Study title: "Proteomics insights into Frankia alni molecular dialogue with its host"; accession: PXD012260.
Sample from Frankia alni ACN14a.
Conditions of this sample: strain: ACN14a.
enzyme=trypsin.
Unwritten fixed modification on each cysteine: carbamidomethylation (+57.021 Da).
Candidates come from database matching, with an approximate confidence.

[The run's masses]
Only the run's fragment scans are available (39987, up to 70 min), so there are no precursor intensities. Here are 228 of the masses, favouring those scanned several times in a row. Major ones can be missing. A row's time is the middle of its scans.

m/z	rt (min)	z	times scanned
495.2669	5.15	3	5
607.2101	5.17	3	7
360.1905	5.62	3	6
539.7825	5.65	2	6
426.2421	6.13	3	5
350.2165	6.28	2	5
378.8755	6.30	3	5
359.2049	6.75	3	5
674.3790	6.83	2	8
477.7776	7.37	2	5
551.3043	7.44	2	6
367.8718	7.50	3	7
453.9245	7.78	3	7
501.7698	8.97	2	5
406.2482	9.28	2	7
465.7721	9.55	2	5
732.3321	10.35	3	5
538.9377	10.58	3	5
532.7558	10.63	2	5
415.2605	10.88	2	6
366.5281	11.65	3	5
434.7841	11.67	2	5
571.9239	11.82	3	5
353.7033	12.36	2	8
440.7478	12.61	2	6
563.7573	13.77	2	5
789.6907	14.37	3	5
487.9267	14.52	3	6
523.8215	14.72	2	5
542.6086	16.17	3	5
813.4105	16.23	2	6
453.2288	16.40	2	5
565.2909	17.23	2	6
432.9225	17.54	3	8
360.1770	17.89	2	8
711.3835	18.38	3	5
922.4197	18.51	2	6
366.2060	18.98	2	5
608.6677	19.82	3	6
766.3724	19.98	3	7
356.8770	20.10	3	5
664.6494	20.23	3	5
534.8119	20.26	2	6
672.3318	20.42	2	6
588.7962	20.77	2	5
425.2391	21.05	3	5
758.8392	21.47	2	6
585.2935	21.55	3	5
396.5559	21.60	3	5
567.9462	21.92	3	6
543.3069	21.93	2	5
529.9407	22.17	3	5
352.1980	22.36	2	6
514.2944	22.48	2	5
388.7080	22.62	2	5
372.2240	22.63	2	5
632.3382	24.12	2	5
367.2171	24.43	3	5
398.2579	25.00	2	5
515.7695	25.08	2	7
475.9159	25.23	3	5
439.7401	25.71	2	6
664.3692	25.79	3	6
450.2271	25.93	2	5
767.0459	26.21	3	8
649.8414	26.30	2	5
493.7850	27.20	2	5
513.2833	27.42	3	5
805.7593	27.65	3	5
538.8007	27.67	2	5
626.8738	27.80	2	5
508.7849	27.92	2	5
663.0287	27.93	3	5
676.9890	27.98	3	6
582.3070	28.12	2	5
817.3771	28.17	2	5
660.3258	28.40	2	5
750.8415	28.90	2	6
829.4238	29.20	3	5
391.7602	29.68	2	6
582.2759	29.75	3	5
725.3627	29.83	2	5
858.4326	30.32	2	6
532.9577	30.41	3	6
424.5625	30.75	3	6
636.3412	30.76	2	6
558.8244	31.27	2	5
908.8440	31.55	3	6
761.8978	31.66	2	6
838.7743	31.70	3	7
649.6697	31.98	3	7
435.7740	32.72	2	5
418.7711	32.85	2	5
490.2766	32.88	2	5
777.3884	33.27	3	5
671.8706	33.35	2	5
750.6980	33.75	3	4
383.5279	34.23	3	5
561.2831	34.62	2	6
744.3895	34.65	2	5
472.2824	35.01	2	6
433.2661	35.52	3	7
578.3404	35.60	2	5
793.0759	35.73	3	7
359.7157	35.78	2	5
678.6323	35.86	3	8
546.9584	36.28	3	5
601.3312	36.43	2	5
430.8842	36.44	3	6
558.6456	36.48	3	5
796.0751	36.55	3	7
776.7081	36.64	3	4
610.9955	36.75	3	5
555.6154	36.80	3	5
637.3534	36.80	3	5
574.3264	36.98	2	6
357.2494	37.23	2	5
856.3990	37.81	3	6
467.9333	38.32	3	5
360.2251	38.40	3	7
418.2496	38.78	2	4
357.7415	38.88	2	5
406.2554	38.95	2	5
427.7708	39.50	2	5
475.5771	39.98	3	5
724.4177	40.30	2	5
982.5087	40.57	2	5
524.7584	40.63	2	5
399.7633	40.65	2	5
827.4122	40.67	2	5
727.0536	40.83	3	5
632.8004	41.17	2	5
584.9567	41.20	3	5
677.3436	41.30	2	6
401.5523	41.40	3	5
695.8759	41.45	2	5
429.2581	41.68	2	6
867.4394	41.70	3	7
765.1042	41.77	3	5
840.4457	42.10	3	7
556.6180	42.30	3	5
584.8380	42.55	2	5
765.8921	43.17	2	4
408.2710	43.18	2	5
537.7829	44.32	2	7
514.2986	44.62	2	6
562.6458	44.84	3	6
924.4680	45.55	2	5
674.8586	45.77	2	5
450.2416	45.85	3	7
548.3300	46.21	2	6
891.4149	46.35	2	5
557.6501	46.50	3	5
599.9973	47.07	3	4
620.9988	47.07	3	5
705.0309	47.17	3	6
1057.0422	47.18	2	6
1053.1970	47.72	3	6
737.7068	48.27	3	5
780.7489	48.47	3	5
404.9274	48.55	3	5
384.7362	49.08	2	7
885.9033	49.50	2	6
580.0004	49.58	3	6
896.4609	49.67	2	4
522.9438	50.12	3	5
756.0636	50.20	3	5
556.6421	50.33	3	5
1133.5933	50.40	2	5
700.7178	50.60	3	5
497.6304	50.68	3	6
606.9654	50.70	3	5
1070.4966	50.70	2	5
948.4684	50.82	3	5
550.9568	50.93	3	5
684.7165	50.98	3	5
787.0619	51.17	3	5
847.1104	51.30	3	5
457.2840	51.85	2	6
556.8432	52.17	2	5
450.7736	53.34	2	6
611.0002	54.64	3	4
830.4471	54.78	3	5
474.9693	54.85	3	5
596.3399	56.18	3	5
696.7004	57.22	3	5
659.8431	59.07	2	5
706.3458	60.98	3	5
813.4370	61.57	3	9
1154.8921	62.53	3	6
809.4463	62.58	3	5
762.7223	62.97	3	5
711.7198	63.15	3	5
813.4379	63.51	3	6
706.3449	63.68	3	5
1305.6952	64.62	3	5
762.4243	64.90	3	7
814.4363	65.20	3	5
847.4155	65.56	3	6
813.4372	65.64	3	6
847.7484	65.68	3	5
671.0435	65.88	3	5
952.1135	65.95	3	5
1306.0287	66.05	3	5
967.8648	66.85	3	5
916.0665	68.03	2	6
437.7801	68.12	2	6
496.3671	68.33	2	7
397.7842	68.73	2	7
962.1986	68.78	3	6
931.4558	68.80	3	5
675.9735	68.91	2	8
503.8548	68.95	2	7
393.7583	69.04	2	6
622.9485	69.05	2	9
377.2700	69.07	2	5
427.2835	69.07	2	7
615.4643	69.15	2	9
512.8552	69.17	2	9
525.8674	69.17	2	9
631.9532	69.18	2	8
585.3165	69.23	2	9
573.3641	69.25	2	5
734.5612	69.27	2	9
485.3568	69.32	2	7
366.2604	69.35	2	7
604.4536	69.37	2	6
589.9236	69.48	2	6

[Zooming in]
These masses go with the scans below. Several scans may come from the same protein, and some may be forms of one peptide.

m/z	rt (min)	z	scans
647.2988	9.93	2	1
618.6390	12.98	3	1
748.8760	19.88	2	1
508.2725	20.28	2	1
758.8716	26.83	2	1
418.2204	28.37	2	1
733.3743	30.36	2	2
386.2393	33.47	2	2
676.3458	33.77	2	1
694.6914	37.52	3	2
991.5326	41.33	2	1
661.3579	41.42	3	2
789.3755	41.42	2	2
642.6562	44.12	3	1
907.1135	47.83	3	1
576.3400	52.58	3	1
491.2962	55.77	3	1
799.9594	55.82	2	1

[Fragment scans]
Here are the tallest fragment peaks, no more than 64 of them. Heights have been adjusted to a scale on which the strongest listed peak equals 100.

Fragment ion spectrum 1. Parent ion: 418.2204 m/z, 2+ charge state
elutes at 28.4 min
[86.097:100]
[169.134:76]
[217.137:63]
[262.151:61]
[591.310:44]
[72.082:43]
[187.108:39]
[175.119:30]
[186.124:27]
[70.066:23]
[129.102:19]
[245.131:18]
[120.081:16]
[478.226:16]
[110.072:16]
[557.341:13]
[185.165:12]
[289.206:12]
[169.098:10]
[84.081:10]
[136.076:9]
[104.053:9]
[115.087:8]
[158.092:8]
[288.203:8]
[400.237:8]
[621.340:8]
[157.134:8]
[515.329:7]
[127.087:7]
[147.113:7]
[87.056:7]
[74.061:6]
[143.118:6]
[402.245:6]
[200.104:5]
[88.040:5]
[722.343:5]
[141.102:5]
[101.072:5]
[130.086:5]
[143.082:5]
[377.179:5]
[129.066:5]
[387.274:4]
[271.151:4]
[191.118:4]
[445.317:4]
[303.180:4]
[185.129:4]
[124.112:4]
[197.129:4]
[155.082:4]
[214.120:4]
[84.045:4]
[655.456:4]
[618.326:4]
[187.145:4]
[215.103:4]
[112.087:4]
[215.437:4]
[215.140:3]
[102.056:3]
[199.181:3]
Hits: {"LMLTDSR": "confident"}
Annotated peaks:
m/z 74.061: imm T
m/z 86.097: imm L/I
m/z 88.040: imm D
m/z 104.053: imm M
m/z 112.087: imm R-NH3
m/z 158.092: y1-NH3
m/z 175.119: y1
m/z 187.145: LT-CO internal
m/z 197.129: LT-H2O internal
m/z 215.140: LT internal
m/z 217.137: a2
m/z 245.131: b2
m/z 262.151: y2
m/z 377.179: y3
m/z 478.226: y4
m/z 591.310: y5

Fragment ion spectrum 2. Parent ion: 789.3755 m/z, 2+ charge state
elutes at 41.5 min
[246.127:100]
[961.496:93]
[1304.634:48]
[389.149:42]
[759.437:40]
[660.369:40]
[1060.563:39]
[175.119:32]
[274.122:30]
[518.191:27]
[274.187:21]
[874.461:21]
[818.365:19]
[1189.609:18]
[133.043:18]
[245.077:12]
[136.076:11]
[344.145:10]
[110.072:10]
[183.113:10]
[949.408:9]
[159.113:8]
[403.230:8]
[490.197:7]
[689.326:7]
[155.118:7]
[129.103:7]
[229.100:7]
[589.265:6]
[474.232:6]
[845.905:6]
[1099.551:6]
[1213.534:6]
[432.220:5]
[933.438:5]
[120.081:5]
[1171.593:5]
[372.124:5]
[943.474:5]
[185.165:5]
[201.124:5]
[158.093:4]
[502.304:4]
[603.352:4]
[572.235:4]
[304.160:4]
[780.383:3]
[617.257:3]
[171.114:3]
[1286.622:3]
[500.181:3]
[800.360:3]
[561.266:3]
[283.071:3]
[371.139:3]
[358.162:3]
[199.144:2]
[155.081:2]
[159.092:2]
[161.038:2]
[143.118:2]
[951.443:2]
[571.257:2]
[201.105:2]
Hits: {"CLDEVSDVGTVEVR": "confident"}
Annotated peaks:
m/z 133.043: a1
m/z 158.093: y1-NH3
m/z 175.119: y1
m/z 183.113: TV-H2O internal
m/z 201.124: TV internal
m/z 245.077: DE internal
m/z 246.127: a2
m/z 274.122: b2
m/z 274.187: y2
m/z 344.145: DEV internal
m/z 358.162: LDE internal
m/z 371.139: b3-H2O
m/z 389.149: b3
m/z 403.230: y3
m/z 490.197: a4
m/z 500.181: b4-H2O
m/z 502.304: y4
m/z 518.191: b4
m/z 589.265: a5
m/z 603.352: y5
m/z 617.257: b5
m/z 660.369: y6
m/z 759.437: y7
m/z 874.461: y8
m/z 943.474: y9-H2O
m/z 961.496: y9
m/z 1060.563: y10
m/z 1171.593: y11-H2O
m/z 1189.609: y11
m/z 1286.622: y12-H2O
m/z 1304.634: y12

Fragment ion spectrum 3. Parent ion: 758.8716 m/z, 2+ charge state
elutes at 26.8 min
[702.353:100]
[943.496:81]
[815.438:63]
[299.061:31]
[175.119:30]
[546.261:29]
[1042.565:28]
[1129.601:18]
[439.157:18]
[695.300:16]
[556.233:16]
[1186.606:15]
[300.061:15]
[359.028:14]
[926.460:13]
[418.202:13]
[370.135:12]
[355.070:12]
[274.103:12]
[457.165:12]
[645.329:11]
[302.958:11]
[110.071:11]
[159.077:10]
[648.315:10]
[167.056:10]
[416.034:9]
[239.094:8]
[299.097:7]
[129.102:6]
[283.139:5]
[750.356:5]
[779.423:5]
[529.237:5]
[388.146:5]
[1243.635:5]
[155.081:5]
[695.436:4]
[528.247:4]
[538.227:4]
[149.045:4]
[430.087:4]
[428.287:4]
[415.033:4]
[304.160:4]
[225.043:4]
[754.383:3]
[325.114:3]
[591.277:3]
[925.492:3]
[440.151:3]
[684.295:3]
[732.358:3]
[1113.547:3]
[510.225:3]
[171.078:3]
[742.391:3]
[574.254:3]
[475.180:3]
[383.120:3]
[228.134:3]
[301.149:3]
Hits: {"TGDGGSVQLGVQNER": "confident"}
Annotated peaks:
m/z 159.077: b2
m/z 175.119: y1
m/z 228.134: VQ internal
m/z 274.103: b3
m/z 301.149: GGSV internal
m/z 304.160: y2
m/z 370.135: b5-H2O
m/z 388.146: b5
m/z 418.202: y3
m/z 457.165: b6-H2O
m/z 475.180: b6
m/z 528.247: y4-H2O
m/z 529.237: y4-NH3
m/z 546.261: y4
m/z 556.233: b7-H2O
m/z 574.254: b7
m/z 645.329: y5
m/z 684.295: b8-H2O
m/z 702.353: y6
m/z 750.356: parent-NH3++
m/z 815.438: y7
m/z 925.492: y8-H2O
m/z 926.460: y8-NH3
m/z 943.496: y8
m/z 1042.565: y9
m/z 1129.601: y10
m/z 1186.606: y11
m/z 1243.635: y12

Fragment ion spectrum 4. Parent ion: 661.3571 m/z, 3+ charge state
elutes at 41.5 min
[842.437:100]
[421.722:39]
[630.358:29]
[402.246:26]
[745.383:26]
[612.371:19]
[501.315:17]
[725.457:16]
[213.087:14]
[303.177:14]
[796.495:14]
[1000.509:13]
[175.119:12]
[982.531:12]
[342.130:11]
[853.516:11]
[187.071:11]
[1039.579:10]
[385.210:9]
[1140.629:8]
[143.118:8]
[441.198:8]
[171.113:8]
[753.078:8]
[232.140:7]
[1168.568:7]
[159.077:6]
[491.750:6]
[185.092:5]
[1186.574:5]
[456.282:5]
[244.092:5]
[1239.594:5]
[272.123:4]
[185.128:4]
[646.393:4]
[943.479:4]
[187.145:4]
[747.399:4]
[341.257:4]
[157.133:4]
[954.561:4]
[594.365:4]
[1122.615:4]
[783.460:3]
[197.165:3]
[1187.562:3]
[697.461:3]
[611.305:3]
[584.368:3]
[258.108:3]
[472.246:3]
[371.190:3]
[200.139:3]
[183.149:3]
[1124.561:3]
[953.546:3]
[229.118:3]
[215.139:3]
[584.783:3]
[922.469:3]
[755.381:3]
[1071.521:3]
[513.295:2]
Hits: {"KVIDGVLAGEGTPDEVVAGR": "confident"}
Annotated peaks:
m/z 143.118: VA-CO internal
m/z 157.133: LA-CO internal
m/z 159.077: GT internal
m/z 171.113: VA internal
m/z 175.119: y1
m/z 185.092: PD-CO internal
m/z 185.128: LA internal
m/z 187.071: GE internal
m/z 213.087: PD internal
m/z 229.118: ID internal
m/z 232.140: y2
m/z 244.092: GEG internal
m/z 258.108: AGE internal
m/z 272.123: DGV internal
m/z 303.177: y3
m/z 341.257: b3
m/z 342.130: PDE internal
m/z 371.190: LAGE internal
m/z 385.210: VIDG internal
m/z 402.246: y4
m/z 421.722: y8++
m/z 441.198: PDEV internal
m/z 456.282: b4
m/z 472.246: y9++
m/z 491.750: y10-H2O++
m/z 501.315: y5
m/z 584.783: y12-H2O++
m/z 594.365: b6-H2O
m/z 611.305: PDEVVA internal
m/z 612.371: b6
m/z 630.358: y6
m/z 697.461: a7
m/z 725.457: b7
m/z 745.383: y7
m/z 755.381: y16-NH3++
m/z 796.495: b8
m/z 842.437: y8
m/z 853.516: b9
m/z 943.479: y9
m/z 1000.509: y10
m/z 1039.579: b11
m/z 1122.615: b12-H2O
m/z 1140.629: b12
m/z 1168.568: y12-H2O
m/z 1186.574: y12
m/z 1239.594: y13-H2O

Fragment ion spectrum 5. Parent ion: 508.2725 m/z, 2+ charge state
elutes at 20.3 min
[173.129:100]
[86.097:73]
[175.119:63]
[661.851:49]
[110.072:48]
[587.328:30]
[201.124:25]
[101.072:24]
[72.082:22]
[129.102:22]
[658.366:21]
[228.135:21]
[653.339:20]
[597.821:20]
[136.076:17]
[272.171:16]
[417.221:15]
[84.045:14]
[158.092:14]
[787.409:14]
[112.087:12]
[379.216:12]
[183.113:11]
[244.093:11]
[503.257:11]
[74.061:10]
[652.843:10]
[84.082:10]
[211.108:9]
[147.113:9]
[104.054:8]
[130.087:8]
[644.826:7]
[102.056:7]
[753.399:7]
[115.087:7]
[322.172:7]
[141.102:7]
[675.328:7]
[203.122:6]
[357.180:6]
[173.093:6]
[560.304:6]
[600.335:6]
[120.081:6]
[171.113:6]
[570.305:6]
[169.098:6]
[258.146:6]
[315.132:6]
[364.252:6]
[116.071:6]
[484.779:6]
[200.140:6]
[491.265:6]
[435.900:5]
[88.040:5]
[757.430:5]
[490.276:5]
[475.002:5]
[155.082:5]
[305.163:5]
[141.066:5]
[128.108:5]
Hits: {"LNEAGIANGR picked at isotope +1": "confident"}
Annotated peaks:
m/z 84.045: imm E-H2O
m/z 86.097: imm L/I
m/z 102.056: imm E
m/z 112.087: imm R-NH3
m/z 158.092: y1-NH3
m/z 175.119: y1
m/z 200.140: a2
m/z 211.108: b2-NH3
m/z 228.135: b2
m/z 315.132: NEA internal
m/z 357.180: b3
m/z 417.221: y4
m/z 570.305: y6-NH3
m/z 587.328: y6
m/z 658.366: y7
m/z 787.409: y8

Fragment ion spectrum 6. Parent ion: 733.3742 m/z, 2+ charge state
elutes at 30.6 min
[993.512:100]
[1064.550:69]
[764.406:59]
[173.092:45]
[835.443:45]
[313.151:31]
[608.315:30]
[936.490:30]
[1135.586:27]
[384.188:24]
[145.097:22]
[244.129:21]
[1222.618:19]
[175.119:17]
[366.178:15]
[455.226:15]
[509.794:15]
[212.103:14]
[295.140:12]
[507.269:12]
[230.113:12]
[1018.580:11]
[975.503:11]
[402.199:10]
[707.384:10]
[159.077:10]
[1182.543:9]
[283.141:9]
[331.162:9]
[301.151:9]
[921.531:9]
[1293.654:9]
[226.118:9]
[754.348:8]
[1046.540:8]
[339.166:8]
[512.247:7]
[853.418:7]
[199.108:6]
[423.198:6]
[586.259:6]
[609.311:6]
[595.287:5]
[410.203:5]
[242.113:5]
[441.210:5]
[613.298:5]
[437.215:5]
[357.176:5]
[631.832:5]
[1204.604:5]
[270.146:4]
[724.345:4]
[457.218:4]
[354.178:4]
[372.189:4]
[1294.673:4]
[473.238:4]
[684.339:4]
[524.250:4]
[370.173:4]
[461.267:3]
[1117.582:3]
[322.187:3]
Hits: {"TAASAAGTAGVTGGAFR": "confident"}
Annotated peaks:
m/z 145.097: a2
m/z 159.077: AS internal
m/z 173.092: b2
m/z 175.119: y1
m/z 212.103: AAS-H2O internal
m/z 226.118: b3-H2O
m/z 230.113: AAS internal
m/z 244.129: b3
m/z 301.151: AASA internal
m/z 313.151: b4-H2O
m/z 322.187: y2
m/z 331.162: b4
m/z 384.188: b5-H2O
m/z 402.199: b5
m/z 455.226: b6-H2O
m/z 473.238: b6
m/z 507.269: y5
m/z 512.247: b7-H2O
m/z 608.315: y6
m/z 613.298: b8-H2O
m/z 684.339: b9-H2O
m/z 707.384: y7
m/z 764.406: y8
m/z 835.443: y9
m/z 936.490: y10
m/z 975.503: y11-H2O
m/z 993.512: y11
m/z 1046.540: y12-H2O
m/z 1064.550: y12
m/z 1117.582: y13-H2O
m/z 1135.586: y13
m/z 1204.604: y14-H2O
m/z 1222.618: y14
m/z 1293.654: y15

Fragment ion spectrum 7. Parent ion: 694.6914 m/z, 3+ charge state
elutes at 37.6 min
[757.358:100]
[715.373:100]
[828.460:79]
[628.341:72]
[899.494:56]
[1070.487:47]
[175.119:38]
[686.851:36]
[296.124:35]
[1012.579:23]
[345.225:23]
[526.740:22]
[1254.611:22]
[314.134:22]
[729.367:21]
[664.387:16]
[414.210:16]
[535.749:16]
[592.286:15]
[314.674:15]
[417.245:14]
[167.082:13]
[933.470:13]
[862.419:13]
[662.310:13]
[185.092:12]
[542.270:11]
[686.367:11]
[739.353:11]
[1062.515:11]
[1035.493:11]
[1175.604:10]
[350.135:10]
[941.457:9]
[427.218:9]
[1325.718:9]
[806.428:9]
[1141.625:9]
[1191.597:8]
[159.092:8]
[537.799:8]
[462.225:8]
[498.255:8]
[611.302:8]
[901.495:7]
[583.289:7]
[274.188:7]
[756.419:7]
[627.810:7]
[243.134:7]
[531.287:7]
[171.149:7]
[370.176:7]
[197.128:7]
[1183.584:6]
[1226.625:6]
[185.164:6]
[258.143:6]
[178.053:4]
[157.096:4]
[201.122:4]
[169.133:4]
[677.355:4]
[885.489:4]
Hits: {"RAADAGSQPSELAISPADVAR": "confident"}
Annotated peaks:
m/z 157.096: PS-CO internal
m/z 167.082: PS-H2O internal
m/z 175.119: y1
m/z 185.092: PS internal
m/z 201.122: IS internal
m/z 243.134: EL internal
m/z 296.124: PSE-H2O internal
m/z 314.134: PSE internal
m/z 314.674: y6++
m/z 345.225: y3
m/z 370.176: b8-H2O++
m/z 414.210: b4
m/z 427.218: PSEL internal
m/z 462.225: b10-H2O++
m/z 498.255: PSELA internal
m/z 526.740: b11-H2O++
m/z 531.287: y5
m/z 535.749: b11++
m/z 542.270: b6
m/z 583.289: b12-H2O++
m/z 592.286: b12++
m/z 627.810: b13++
m/z 628.341: y6
m/z 715.373: y7
m/z 729.367: a8
m/z 739.353: b8-H2O
m/z 757.358: b8
m/z 828.460: y8
m/z 899.494: y9
m/z 1012.579: y10
m/z 1070.487: b11
m/z 1141.625: y11
m/z 1183.584: b12
m/z 1254.611: b13
m/z 1325.718: y13

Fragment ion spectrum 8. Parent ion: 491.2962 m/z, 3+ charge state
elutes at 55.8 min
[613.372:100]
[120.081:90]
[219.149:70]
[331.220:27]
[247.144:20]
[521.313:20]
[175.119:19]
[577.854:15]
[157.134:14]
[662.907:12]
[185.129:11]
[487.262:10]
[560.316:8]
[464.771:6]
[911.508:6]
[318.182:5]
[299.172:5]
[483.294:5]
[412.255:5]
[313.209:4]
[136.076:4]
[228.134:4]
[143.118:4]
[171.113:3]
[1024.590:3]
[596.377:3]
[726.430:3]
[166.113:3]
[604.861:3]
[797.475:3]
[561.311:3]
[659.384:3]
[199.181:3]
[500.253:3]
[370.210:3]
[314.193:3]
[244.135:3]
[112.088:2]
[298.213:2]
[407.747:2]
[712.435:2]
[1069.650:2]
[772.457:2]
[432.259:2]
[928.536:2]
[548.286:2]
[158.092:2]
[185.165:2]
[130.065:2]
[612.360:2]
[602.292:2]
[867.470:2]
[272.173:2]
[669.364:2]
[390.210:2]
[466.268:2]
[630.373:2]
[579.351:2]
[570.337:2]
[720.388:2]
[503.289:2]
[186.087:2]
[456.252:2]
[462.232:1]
Hits: {"FVAIINALLADRR": "confident"}
Annotated peaks:
m/z 112.088: imm R-NH3
m/z 120.081: imm F
m/z 143.118: VA-CO internal
m/z 157.134: AI-CO internal
m/z 158.092: y1-NH3
m/z 166.113: y2++
m/z 171.113: VA internal
m/z 175.119: y1
m/z 185.129: AI internal
m/z 186.087: NA internal
m/z 219.149: a2
m/z 228.134: IN internal
m/z 247.144: b2
m/z 298.213: AII internal
m/z 299.172: INA internal
m/z 313.209: y2-H2O
m/z 314.193: y2-NH3
m/z 318.182: b3
m/z 331.220: y2
m/z 407.747: y7++
m/z 412.255: AIIN internal
m/z 456.252: y8-NH3++
m/z 464.771: y8++
m/z 500.253: y4-NH3
m/z 521.313: y9++
m/z 577.854: y10++
m/z 604.861: y11-NH3++
m/z 612.360: y5-H2O
m/z 613.372: y11++
m/z 630.373: y5
m/z 662.907: y12++
m/z 726.430: y6-NH3
m/z 911.508: y8-NH3
m/z 928.536: y8
m/z 1024.590: y9-NH3

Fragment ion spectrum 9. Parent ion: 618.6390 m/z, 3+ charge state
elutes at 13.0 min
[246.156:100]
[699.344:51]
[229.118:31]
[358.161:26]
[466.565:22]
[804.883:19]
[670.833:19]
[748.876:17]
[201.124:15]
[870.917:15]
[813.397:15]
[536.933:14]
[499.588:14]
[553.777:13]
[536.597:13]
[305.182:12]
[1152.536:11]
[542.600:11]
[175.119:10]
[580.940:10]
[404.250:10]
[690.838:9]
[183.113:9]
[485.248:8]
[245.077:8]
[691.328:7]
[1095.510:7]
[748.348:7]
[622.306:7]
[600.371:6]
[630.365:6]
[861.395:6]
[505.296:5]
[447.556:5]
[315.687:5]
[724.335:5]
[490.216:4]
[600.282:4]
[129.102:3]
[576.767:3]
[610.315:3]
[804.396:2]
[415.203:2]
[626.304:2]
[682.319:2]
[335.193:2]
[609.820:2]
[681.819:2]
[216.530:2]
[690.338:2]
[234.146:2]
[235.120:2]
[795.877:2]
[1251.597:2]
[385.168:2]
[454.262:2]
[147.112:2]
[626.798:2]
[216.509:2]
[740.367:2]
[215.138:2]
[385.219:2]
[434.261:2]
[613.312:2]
Hits: {"LDEVGPHHSHDRLDAR": "confident"}
Annotated peaks:
m/z 175.119: y1
m/z 201.124: a2
m/z 229.118: b2
m/z 235.120: PH internal
m/z 245.077: DE internal
m/z 246.156: y2
m/z 315.687: y5++
m/z 358.161: b3
m/z 385.219: DRL internal
m/z 485.248: y8++
m/z 499.588: y13+++
m/z 542.600: y14+++
m/z 553.777: y9++
m/z 580.940: y15+++
m/z 622.306: y10++
m/z 630.365: y5
m/z 670.833: y11++
m/z 681.819: b12-H2O++
m/z 682.319: b12-H2O++ M+1
m/z 690.338: y12-H2O++
m/z 699.344: y12++
m/z 740.367: y13-NH3++
m/z 748.876: y13++
m/z 795.877: b14-H2O++
m/z 804.396: y14-H2O++
m/z 804.883: b14++
m/z 813.397: y14++
m/z 870.917: y15++

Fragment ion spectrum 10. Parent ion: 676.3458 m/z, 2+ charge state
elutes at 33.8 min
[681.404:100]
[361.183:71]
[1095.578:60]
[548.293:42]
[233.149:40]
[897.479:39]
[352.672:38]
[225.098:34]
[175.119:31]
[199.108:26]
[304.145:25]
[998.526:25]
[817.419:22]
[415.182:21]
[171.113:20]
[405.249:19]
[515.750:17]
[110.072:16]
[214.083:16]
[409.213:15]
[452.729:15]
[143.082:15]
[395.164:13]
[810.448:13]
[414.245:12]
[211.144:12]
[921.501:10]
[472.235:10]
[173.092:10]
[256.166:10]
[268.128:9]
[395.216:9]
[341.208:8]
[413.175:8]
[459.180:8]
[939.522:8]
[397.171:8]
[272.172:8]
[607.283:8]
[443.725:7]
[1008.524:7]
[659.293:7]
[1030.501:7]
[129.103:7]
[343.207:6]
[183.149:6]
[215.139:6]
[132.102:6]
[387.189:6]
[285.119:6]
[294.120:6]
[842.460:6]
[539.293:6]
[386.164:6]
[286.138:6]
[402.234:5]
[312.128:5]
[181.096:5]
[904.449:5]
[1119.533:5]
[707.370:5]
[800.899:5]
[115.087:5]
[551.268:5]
Hits: {"SHSTPPPISGSATL": "confident"}
Annotated peaks:
m/z 110.072: imm H
m/z 132.102: y1
m/z 215.139: y2-H2O
m/z 225.098: b2
m/z 233.149: y2
m/z 268.128: STP-H2O internal
m/z 286.138: STP internal
m/z 294.120: b3-H2O
m/z 312.128: b3
m/z 352.672: b7++
m/z 395.164: b4-H2O
m/z 405.249: PPPI internal
m/z 409.213: b8++
m/z 413.175: b4
m/z 443.725: b9-H2O++
m/z 452.729: b9++
m/z 472.235: b10-H2O++
m/z 515.750: b11-H2O++
m/z 551.268: b12-H2O++
m/z 607.283: b6
m/z 817.419: b8
m/z 842.460: y9
m/z 904.449: b9
m/z 921.501: y10-H2O
m/z 939.522: y10
m/z 1030.501: b11-H2O
m/z 1119.533: b12
Probably mixed in: AALPTSEPAVAAPR (2+), giving b2 143.082, y1 175.119, b3 256.166, y2 272.172, y3 343.207, y4 414.245, y7 681.404, y8 810.448, y9 897.479, y10 998.526, y11 1095.578

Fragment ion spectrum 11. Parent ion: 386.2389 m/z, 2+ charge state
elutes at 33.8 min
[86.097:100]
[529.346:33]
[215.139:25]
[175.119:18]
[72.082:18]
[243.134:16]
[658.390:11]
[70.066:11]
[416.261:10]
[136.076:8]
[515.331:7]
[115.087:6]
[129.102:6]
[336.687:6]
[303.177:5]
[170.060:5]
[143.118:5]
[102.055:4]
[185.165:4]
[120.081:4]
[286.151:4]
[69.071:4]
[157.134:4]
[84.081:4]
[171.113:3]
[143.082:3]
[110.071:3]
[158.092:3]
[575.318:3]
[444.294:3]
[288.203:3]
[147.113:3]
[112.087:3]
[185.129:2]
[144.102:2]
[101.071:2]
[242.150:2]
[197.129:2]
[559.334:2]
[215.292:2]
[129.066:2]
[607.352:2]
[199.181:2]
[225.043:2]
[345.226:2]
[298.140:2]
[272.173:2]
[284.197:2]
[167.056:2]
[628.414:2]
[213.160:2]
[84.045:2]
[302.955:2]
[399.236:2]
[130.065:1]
Hits: {"ELLAAVR": "possible", "IELGLAR": "unlikely", "IEAAVLR": "unlikely"}
Annotated peaks (top candidate):
m/z 72.082: imm V
m/z 84.045: imm E-H2O
m/z 86.097: imm L/I
m/z 102.055: a1
m/z 112.087: imm R-NH3
m/z 115.087: AA-CO internal
m/z 143.082: AA internal
m/z 143.118: AV-CO internal
m/z 157.134: LA-CO internal
m/z 158.092: y1-NH3
m/z 171.113: AV internal
m/z 175.119: y1
m/z 185.129: LA internal
m/z 215.139: a2
m/z 242.150: AAV internal
m/z 243.134: b2
m/z 345.226: y3
m/z 399.236: y4-NH3
m/z 416.261: y4
m/z 529.346: y5

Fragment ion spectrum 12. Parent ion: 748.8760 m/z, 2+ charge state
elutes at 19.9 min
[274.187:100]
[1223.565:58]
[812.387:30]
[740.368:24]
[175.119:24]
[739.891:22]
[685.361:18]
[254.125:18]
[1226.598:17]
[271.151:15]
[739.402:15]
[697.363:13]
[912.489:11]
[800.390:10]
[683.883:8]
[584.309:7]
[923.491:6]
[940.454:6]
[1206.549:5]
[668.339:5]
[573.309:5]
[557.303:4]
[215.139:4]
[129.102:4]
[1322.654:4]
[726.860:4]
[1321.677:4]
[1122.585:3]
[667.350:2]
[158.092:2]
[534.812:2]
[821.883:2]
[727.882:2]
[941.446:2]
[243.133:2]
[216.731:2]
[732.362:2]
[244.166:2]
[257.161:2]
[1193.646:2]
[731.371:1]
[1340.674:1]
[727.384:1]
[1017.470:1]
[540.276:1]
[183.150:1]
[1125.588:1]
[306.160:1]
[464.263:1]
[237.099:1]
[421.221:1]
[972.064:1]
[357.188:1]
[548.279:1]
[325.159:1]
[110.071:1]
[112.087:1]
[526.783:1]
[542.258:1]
Hits: {"NRPLTDDQPADVR": "confident"}
Annotated peaks:
m/z 112.087: imm R-NH3
m/z 158.092: y1-NH3
m/z 175.119: y1
m/z 215.139: LT internal
m/z 254.125: b2-NH3
m/z 257.161: y2-NH3
m/z 271.151: b2
m/z 274.187: y2
m/z 464.263: b4-NH3
m/z 540.276: y5-NH3
m/z 557.303: y5
m/z 667.350: y6-H2O
m/z 668.339: y6-NH3
m/z 685.361: y6
m/z 697.363: b6
m/z 740.368: parent-NH3++
m/z 800.390: y7
m/z 812.387: b7
m/z 940.454: b8
m/z 1206.549: b11-NH3
m/z 1223.565: b11
m/z 1226.598: y11

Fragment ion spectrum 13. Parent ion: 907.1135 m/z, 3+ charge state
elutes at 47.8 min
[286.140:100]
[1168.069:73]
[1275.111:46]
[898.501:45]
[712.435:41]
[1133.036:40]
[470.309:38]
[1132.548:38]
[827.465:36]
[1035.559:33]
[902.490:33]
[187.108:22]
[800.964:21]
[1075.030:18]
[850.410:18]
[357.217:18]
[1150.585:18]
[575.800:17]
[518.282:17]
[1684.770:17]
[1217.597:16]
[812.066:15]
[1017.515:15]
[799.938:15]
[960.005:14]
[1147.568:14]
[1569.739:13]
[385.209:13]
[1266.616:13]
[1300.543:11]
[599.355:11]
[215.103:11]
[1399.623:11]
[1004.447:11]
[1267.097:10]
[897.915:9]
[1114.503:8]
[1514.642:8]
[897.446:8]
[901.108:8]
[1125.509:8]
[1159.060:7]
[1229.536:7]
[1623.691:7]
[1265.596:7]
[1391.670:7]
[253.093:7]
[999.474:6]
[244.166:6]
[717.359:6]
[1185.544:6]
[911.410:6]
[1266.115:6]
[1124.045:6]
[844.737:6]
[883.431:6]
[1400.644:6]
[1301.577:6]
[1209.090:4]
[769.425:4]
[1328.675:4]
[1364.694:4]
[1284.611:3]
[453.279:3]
Hits: {"AVDVADDDDARVLVDDHADLEPVVR": "confident"}
Annotated peaks:
m/z 187.108: VD-CO internal
m/z 215.103: VD internal
m/z 253.093: DH internal
m/z 286.140: b3
m/z 385.209: b4
m/z 453.279: y4-NH3
m/z 470.309: y4
m/z 518.282: y9++
m/z 575.800: y10++
m/z 599.355: y5
m/z 712.435: y6
m/z 812.066: y22+++
m/z 827.465: y7
m/z 850.410: y23+++
m/z 883.431: y24+++
m/z 898.501: y8
m/z 901.108: parent-H2O+++
m/z 902.490: y16++
m/z 911.410: b17++
m/z 960.005: y17++
m/z 1004.447: b19++
m/z 1017.515: y18++
m/z 1035.559: y9
m/z 1075.030: y19++
m/z 1125.509: b21++
m/z 1132.548: y20++
m/z 1150.585: y10
m/z 1159.060: y21-H2O++
m/z 1168.069: y21++
m/z 1209.090: y22-NH3++
m/z 1217.597: y22++
m/z 1266.115: y23-H2O++
m/z 1266.616: y23-H2O++ M+1
m/z 1275.111: y23++
m/z 1364.694: y12
m/z 1569.739: b15
m/z 1684.770: b16

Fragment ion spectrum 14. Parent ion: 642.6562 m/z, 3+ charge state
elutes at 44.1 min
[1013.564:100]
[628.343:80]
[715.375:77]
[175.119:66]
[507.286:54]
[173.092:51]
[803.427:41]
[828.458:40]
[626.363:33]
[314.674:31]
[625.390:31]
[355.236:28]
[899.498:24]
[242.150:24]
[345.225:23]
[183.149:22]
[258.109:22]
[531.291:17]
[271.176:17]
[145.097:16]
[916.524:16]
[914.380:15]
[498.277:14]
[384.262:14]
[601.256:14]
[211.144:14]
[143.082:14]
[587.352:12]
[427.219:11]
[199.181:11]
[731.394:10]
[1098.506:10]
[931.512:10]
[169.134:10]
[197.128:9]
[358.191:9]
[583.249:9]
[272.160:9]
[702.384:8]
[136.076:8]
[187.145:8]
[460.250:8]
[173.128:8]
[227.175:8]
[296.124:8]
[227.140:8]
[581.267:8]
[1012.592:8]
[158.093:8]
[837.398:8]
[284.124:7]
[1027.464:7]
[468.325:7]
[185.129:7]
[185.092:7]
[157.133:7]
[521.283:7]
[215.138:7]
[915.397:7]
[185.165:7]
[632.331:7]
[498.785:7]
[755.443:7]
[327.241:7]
Compared with scan 7, this peptide measures about 156.11 Da lighter. The peaks in common include that scan's y1, y3, y5, y6, y6++, y7, y8 and y9. Shifted by that mass: that scan's b4 to 258.109 (b3 here), b8 to 601.256 (b7 here), b11 to 914.380 (b10 here), b12 to 1027.464 (b11 here), b13 to 1098.506 (b12 here).
Hits: {"AADAGSQPSELAISPADVAR": "confident"}
Annotated peaks:
m/z 143.082: b2
m/z 157.133: LA-CO internal
m/z 158.093: y1-NH3
m/z 175.119: y1
m/z 185.092: PS internal
m/z 185.129: LA internal
m/z 258.109: b3
m/z 284.124: PAD internal
m/z 314.674: y6++
m/z 345.225: y3
m/z 358.191: y7++
m/z 427.219: PSEL internal
m/z 460.250: y4
m/z 498.277: y10-NH3++
m/z 531.291: y5
m/z 583.249: b7-H2O
m/z 601.256: b7
m/z 628.343: y6
m/z 715.375: y7
m/z 828.458: y8
m/z 899.498: y9
m/z 914.380: b10
m/z 1027.464: b11
m/z 1098.506: b12
Probably mixed in: TAVPLTDEVIAR (2+), giving b2 173.092, b3 272.160, y5 587.352, y6 702.384, y7 803.427, y9 1013.564

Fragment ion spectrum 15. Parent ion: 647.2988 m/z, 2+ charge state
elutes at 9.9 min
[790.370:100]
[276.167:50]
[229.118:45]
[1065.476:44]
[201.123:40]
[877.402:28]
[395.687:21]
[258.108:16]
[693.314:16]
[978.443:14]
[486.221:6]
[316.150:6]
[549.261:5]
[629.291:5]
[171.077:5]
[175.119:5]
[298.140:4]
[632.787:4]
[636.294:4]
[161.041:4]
Hits: {"VESTSPGSASDTR": "confident"}
Annotated peaks:
m/z 175.119: y1
m/z 201.123: a2
m/z 229.118: b2
m/z 276.167: y2
m/z 298.140: b3-H2O
m/z 316.150: b3
m/z 395.687: y8++
m/z 486.221: b5-H2O
m/z 549.261: y5
m/z 636.294: y6
m/z 693.314: y7
m/z 790.370: y8
m/z 877.402: y9
m/z 978.443: y10
m/z 1065.476: y11

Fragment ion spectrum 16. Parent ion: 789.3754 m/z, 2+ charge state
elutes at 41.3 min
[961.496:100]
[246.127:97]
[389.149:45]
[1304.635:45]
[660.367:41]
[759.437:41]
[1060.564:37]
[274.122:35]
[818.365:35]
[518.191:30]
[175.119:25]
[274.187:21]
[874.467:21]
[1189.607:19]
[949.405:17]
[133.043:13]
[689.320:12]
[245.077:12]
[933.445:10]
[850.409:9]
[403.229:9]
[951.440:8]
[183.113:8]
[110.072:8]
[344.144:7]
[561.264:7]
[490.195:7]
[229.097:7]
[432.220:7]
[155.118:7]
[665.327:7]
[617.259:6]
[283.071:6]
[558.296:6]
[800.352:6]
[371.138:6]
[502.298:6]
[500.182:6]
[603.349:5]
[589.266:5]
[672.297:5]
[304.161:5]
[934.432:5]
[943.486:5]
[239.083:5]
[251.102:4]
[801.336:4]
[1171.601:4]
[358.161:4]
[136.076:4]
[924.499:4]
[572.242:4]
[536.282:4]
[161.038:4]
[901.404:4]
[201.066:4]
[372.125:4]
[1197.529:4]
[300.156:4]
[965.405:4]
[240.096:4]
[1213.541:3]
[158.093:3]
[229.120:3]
The same precursor as scan 2 and at about the same time. Shared peaks include scan 2's y5, y6, y7, y8, y9, y10, y11 and y12.
Hits: {"CLDEVSDVGTVEVR": "confident"}
Annotated peaks:
m/z 133.043: a1
m/z 158.093: y1-NH3
m/z 175.119: y1
m/z 229.120: LD internal
m/z 245.077: DE internal
m/z 246.127: a2
m/z 274.122: b2
m/z 274.187: y2
m/z 344.144: DEV internal
m/z 358.161: LDE internal
m/z 371.138: b3-H2O
m/z 389.149: b3
m/z 403.229: y3
m/z 490.195: a4
m/z 500.182: b4-H2O
m/z 502.298: y4
m/z 518.191: b4
m/z 589.266: a5
m/z 603.349: y5
m/z 617.259: b5
m/z 660.367: y6
m/z 759.437: y7
m/z 874.467: y8
m/z 943.486: y9-H2O
m/z 961.496: y9
m/z 1060.564: y10
m/z 1171.601: y11-H2O
m/z 1189.607: y11
m/z 1304.635: y12

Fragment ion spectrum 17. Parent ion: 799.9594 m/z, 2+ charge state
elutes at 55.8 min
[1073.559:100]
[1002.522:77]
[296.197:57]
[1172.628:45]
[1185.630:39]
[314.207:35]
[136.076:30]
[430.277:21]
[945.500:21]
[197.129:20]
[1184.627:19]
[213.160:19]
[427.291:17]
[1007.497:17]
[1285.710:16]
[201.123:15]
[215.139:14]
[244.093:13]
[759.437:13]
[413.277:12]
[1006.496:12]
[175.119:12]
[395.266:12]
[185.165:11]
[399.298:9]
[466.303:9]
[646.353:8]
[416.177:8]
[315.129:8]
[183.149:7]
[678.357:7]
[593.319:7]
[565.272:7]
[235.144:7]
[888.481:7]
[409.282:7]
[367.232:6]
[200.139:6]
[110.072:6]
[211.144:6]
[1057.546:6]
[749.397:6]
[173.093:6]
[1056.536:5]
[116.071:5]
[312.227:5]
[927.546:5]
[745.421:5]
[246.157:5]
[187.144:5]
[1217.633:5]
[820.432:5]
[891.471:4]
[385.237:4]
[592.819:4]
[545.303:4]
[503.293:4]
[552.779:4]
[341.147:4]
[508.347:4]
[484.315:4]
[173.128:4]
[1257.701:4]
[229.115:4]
Hits: {"ITVLVAGGELTDALAR": "confident"}
Annotated peaks:
m/z 173.128: TV-CO internal
m/z 175.119: y1
m/z 185.165: VL-CO internal
m/z 187.144: a2
m/z 197.129: b2-H2O
m/z 201.123: TV internal
m/z 213.160: VL internal
m/z 215.139: b2
m/z 244.093: GGE internal
m/z 246.157: y2
m/z 296.197: b3-H2O
m/z 312.227: VLV internal
m/z 314.207: b3
m/z 315.129: AGGE internal
m/z 399.298: a4
m/z 409.282: b4-H2O
m/z 413.277: TVLV internal
m/z 427.291: b4
m/z 430.277: y4
m/z 508.347: b5-H2O
m/z 545.303: y5
m/z 646.353: y6
m/z 759.437: y7
m/z 888.481: y8
m/z 945.500: y9
m/z 1002.522: y10
m/z 1056.536: y11-NH3
m/z 1057.546: y11-NH3 M+1
m/z 1073.559: y11
m/z 1172.628: y12
m/z 1285.710: y13

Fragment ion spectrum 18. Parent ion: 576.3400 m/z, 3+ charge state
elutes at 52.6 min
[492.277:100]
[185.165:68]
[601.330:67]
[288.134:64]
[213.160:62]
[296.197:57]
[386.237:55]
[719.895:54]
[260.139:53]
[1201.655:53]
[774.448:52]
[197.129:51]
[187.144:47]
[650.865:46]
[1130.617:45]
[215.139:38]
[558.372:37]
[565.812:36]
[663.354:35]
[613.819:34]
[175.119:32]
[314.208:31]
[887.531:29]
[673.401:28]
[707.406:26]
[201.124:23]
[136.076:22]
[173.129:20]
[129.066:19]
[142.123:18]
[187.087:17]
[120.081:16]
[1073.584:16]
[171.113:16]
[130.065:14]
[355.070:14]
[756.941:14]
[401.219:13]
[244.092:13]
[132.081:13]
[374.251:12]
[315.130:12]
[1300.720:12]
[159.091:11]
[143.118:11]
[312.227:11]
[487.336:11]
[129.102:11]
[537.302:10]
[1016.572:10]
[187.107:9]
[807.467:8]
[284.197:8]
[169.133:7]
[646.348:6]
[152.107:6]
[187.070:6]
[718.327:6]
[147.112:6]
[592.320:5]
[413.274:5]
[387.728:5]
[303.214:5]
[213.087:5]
Compared with scan 17, the neutral mass is about 128.09 Da heavier. The peaks in common include that scan's b2 and b3. Moved by the same mass: scan 17's y1 to 303.214 (y2 here), y2 to 374.251 (y3 here), y4 to 558.372 (y5 here), y5 to 673.401 (y6 here), y6 to 774.448 (y7 here).
Hits: {"ITVLVAGGELTDALARK": "confident"}
Annotated peaks:
m/z 129.066: AG internal
m/z 129.102: y1-H2O
m/z 143.118: VA-CO internal
m/z 147.112: y1
m/z 171.113: VA internal
m/z 173.129: TV-CO internal
m/z 185.165: VL-CO internal
m/z 187.070: GE internal
m/z 187.144: a2
m/z 197.129: b2-H2O
m/z 201.124: TV internal
m/z 213.160: VL internal
m/z 215.139: b2
m/z 244.092: GGE internal
m/z 284.197: LVA internal
m/z 296.197: b3-H2O
m/z 303.214: y2
m/z 312.227: VLV internal
m/z 314.208: b3
m/z 315.130: AGGE internal
m/z 374.251: y3
m/z 387.728: y7++
m/z 413.274: TVLV internal
m/z 487.336: y4
m/z 537.302: y10++
m/z 558.372: y5
m/z 565.812: y11++
m/z 592.320: y12-H2O++
m/z 601.330: y12++
m/z 650.865: y13++
m/z 673.401: y6
m/z 707.406: y14++
m/z 756.941: y15++
m/z 774.448: y7
m/z 807.467: y16++
m/z 887.531: y8
m/z 1016.572: y9
m/z 1130.617: y11
m/z 1201.655: y12
m/z 1300.720: y13

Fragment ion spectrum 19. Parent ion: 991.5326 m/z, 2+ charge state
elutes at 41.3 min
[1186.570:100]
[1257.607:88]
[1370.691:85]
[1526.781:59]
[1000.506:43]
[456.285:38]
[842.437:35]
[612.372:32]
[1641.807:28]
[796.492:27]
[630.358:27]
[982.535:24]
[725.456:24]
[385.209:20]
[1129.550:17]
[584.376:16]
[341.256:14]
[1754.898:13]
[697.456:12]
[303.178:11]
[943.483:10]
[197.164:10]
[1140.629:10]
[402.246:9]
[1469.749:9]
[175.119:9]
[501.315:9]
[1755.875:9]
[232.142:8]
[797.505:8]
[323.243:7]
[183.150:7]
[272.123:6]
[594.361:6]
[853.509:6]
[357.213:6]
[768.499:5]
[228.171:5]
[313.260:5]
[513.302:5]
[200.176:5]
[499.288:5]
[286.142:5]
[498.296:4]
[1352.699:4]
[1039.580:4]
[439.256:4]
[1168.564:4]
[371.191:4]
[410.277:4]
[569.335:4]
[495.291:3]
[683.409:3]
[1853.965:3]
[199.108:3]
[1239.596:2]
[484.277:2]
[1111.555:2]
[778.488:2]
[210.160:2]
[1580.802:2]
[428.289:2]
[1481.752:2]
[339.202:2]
The same neutral mass as scan 4, at another charge and at about the same time. Shared peaks include scan 4's y3, y4, y5, y6, y8, y9, y10 and y12.
Hits: {"KVIDGVLAGEGTPDEVVAGR": "confident"}
Annotated peaks:
m/z 175.119: y1
m/z 199.108: TP internal
m/z 200.176: a2
m/z 210.160: b2-H2O
m/z 228.171: b2
m/z 232.142: y2
m/z 272.123: DGV internal
m/z 286.142: IDG internal
m/z 303.178: y3
m/z 313.260: a3
m/z 323.243: b3-H2O
m/z 341.256: b3
m/z 371.191: LAGE internal
m/z 385.209: VIDG internal
m/z 402.246: y4
m/z 428.289: a4
m/z 439.256: b4-NH3
m/z 456.285: b4
m/z 495.291: b5-H2O
m/z 501.315: y5
m/z 513.302: b5
m/z 584.376: a6
m/z 594.361: b6-H2O
m/z 612.372: b6
m/z 630.358: y6
m/z 725.456: b7
m/z 768.499: a8
m/z 778.488: b8-H2O
m/z 796.492: b8
m/z 842.437: y8
m/z 853.509: b9
m/z 943.483: y9
m/z 982.535: parent-H2O++
m/z 1000.506: y10
m/z 1039.580: b11
m/z 1129.550: y11
m/z 1140.629: b12
m/z 1168.564: y12-H2O
m/z 1186.570: y12
m/z 1239.596: y13-H2O
m/z 1257.607: y13
m/z 1352.699: b14
m/z 1370.691: y14
m/z 1469.749: y15
m/z 1481.752: b15
m/z 1526.781: y16
m/z 1641.807: y17
m/z 1754.898: y18
m/z 1853.965: y19

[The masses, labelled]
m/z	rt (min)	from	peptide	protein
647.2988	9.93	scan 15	VESTSPGSASDTR	TetR-family transcriptional regulator (Q0RQU0)
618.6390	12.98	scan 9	LDEVGPHHSHDRLDAR	Metal-binding protein (Q0RDM8)
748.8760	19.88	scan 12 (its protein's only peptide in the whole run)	NRPLTDDQPADVR	Epoxide hydrolase (Q0RJK8) (rests on one peptide)
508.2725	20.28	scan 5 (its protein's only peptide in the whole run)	LNEAGIANGR picked at isotope +1	Alpha-methylacyl-CoA racemase (Q0RKA2) (rests on one peptide)
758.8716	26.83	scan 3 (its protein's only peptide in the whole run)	TGDGGSVQLGVQNER	Alpha-methylacyl-CoA racemase (Q0RKA2) (rests on one peptide)
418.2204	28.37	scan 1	LMLTDSR	Cytochrome P450 (Q0RTE3)
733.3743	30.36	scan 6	TAASAAGTAGVTGGAFR	garL
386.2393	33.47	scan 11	ELLAAVR (only a guess)	folK, if the peptide is right
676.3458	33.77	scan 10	SHSTPPPISGSATL	garL
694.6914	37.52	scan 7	RAADAGSQPSELAISPADVAR	gatB
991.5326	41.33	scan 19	KVIDGVLAGEGTPDEVVAGR	gatB
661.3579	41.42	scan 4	KVIDGVLAGEGTPDEVVAGR	gatB
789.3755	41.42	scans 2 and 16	CLDEVSDVGTVEVR	Metal-binding protein (Q0RDM8)
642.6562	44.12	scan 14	AADAGSQPSELAISPADVAR	gatB
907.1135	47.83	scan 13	AVDVADDDDARVLVDDHADLEPVVR	Metal-binding protein (Q0RDM8)
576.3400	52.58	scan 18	ITVLVAGGELTDALARK	gatB
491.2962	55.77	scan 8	FVAIINALLADRR	Cytochrome P450 (Q0RTE3)
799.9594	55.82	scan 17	ITVLVAGGELTDALAR	gatB

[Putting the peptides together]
- Scans 1 and 8: 2 peptides of Cytochrome P450 (FRAAL0483, Q0RTE3). These scans cover residues 218-230 and 278-284 of its 428 residues.
- Scans 2, 9, 13 and 16: 3 peptides of Metal-binding protein (FRAAL5807, Q0RDM8). These scans cover residues 39-52, 61-85 and 113-128 of its 158 residues.
- Scans 3 and 5: 2 peptides of Alpha-methylacyl-CoA racemase (FRAAL3412, Q0RKA2). These scans cover residues 268-282 and 336-345 of its 423 residues.
- Scans 4, 7, 14, 17, 18 and 19: 5 peptides of Aspartyl/glutamyl-tRNA(Asn/Gln) amidotransferase subunit B (gatB, Q0RDI4). These scans cover residues 381-437 of its 505 residues.
- Scans 6 and 10: 2 peptides of 2-dehydro-3-deoxyglucarate aldolase (garL, Q0RKA4). These scans cover residues 7-23 and 274-287 of its 287 residues.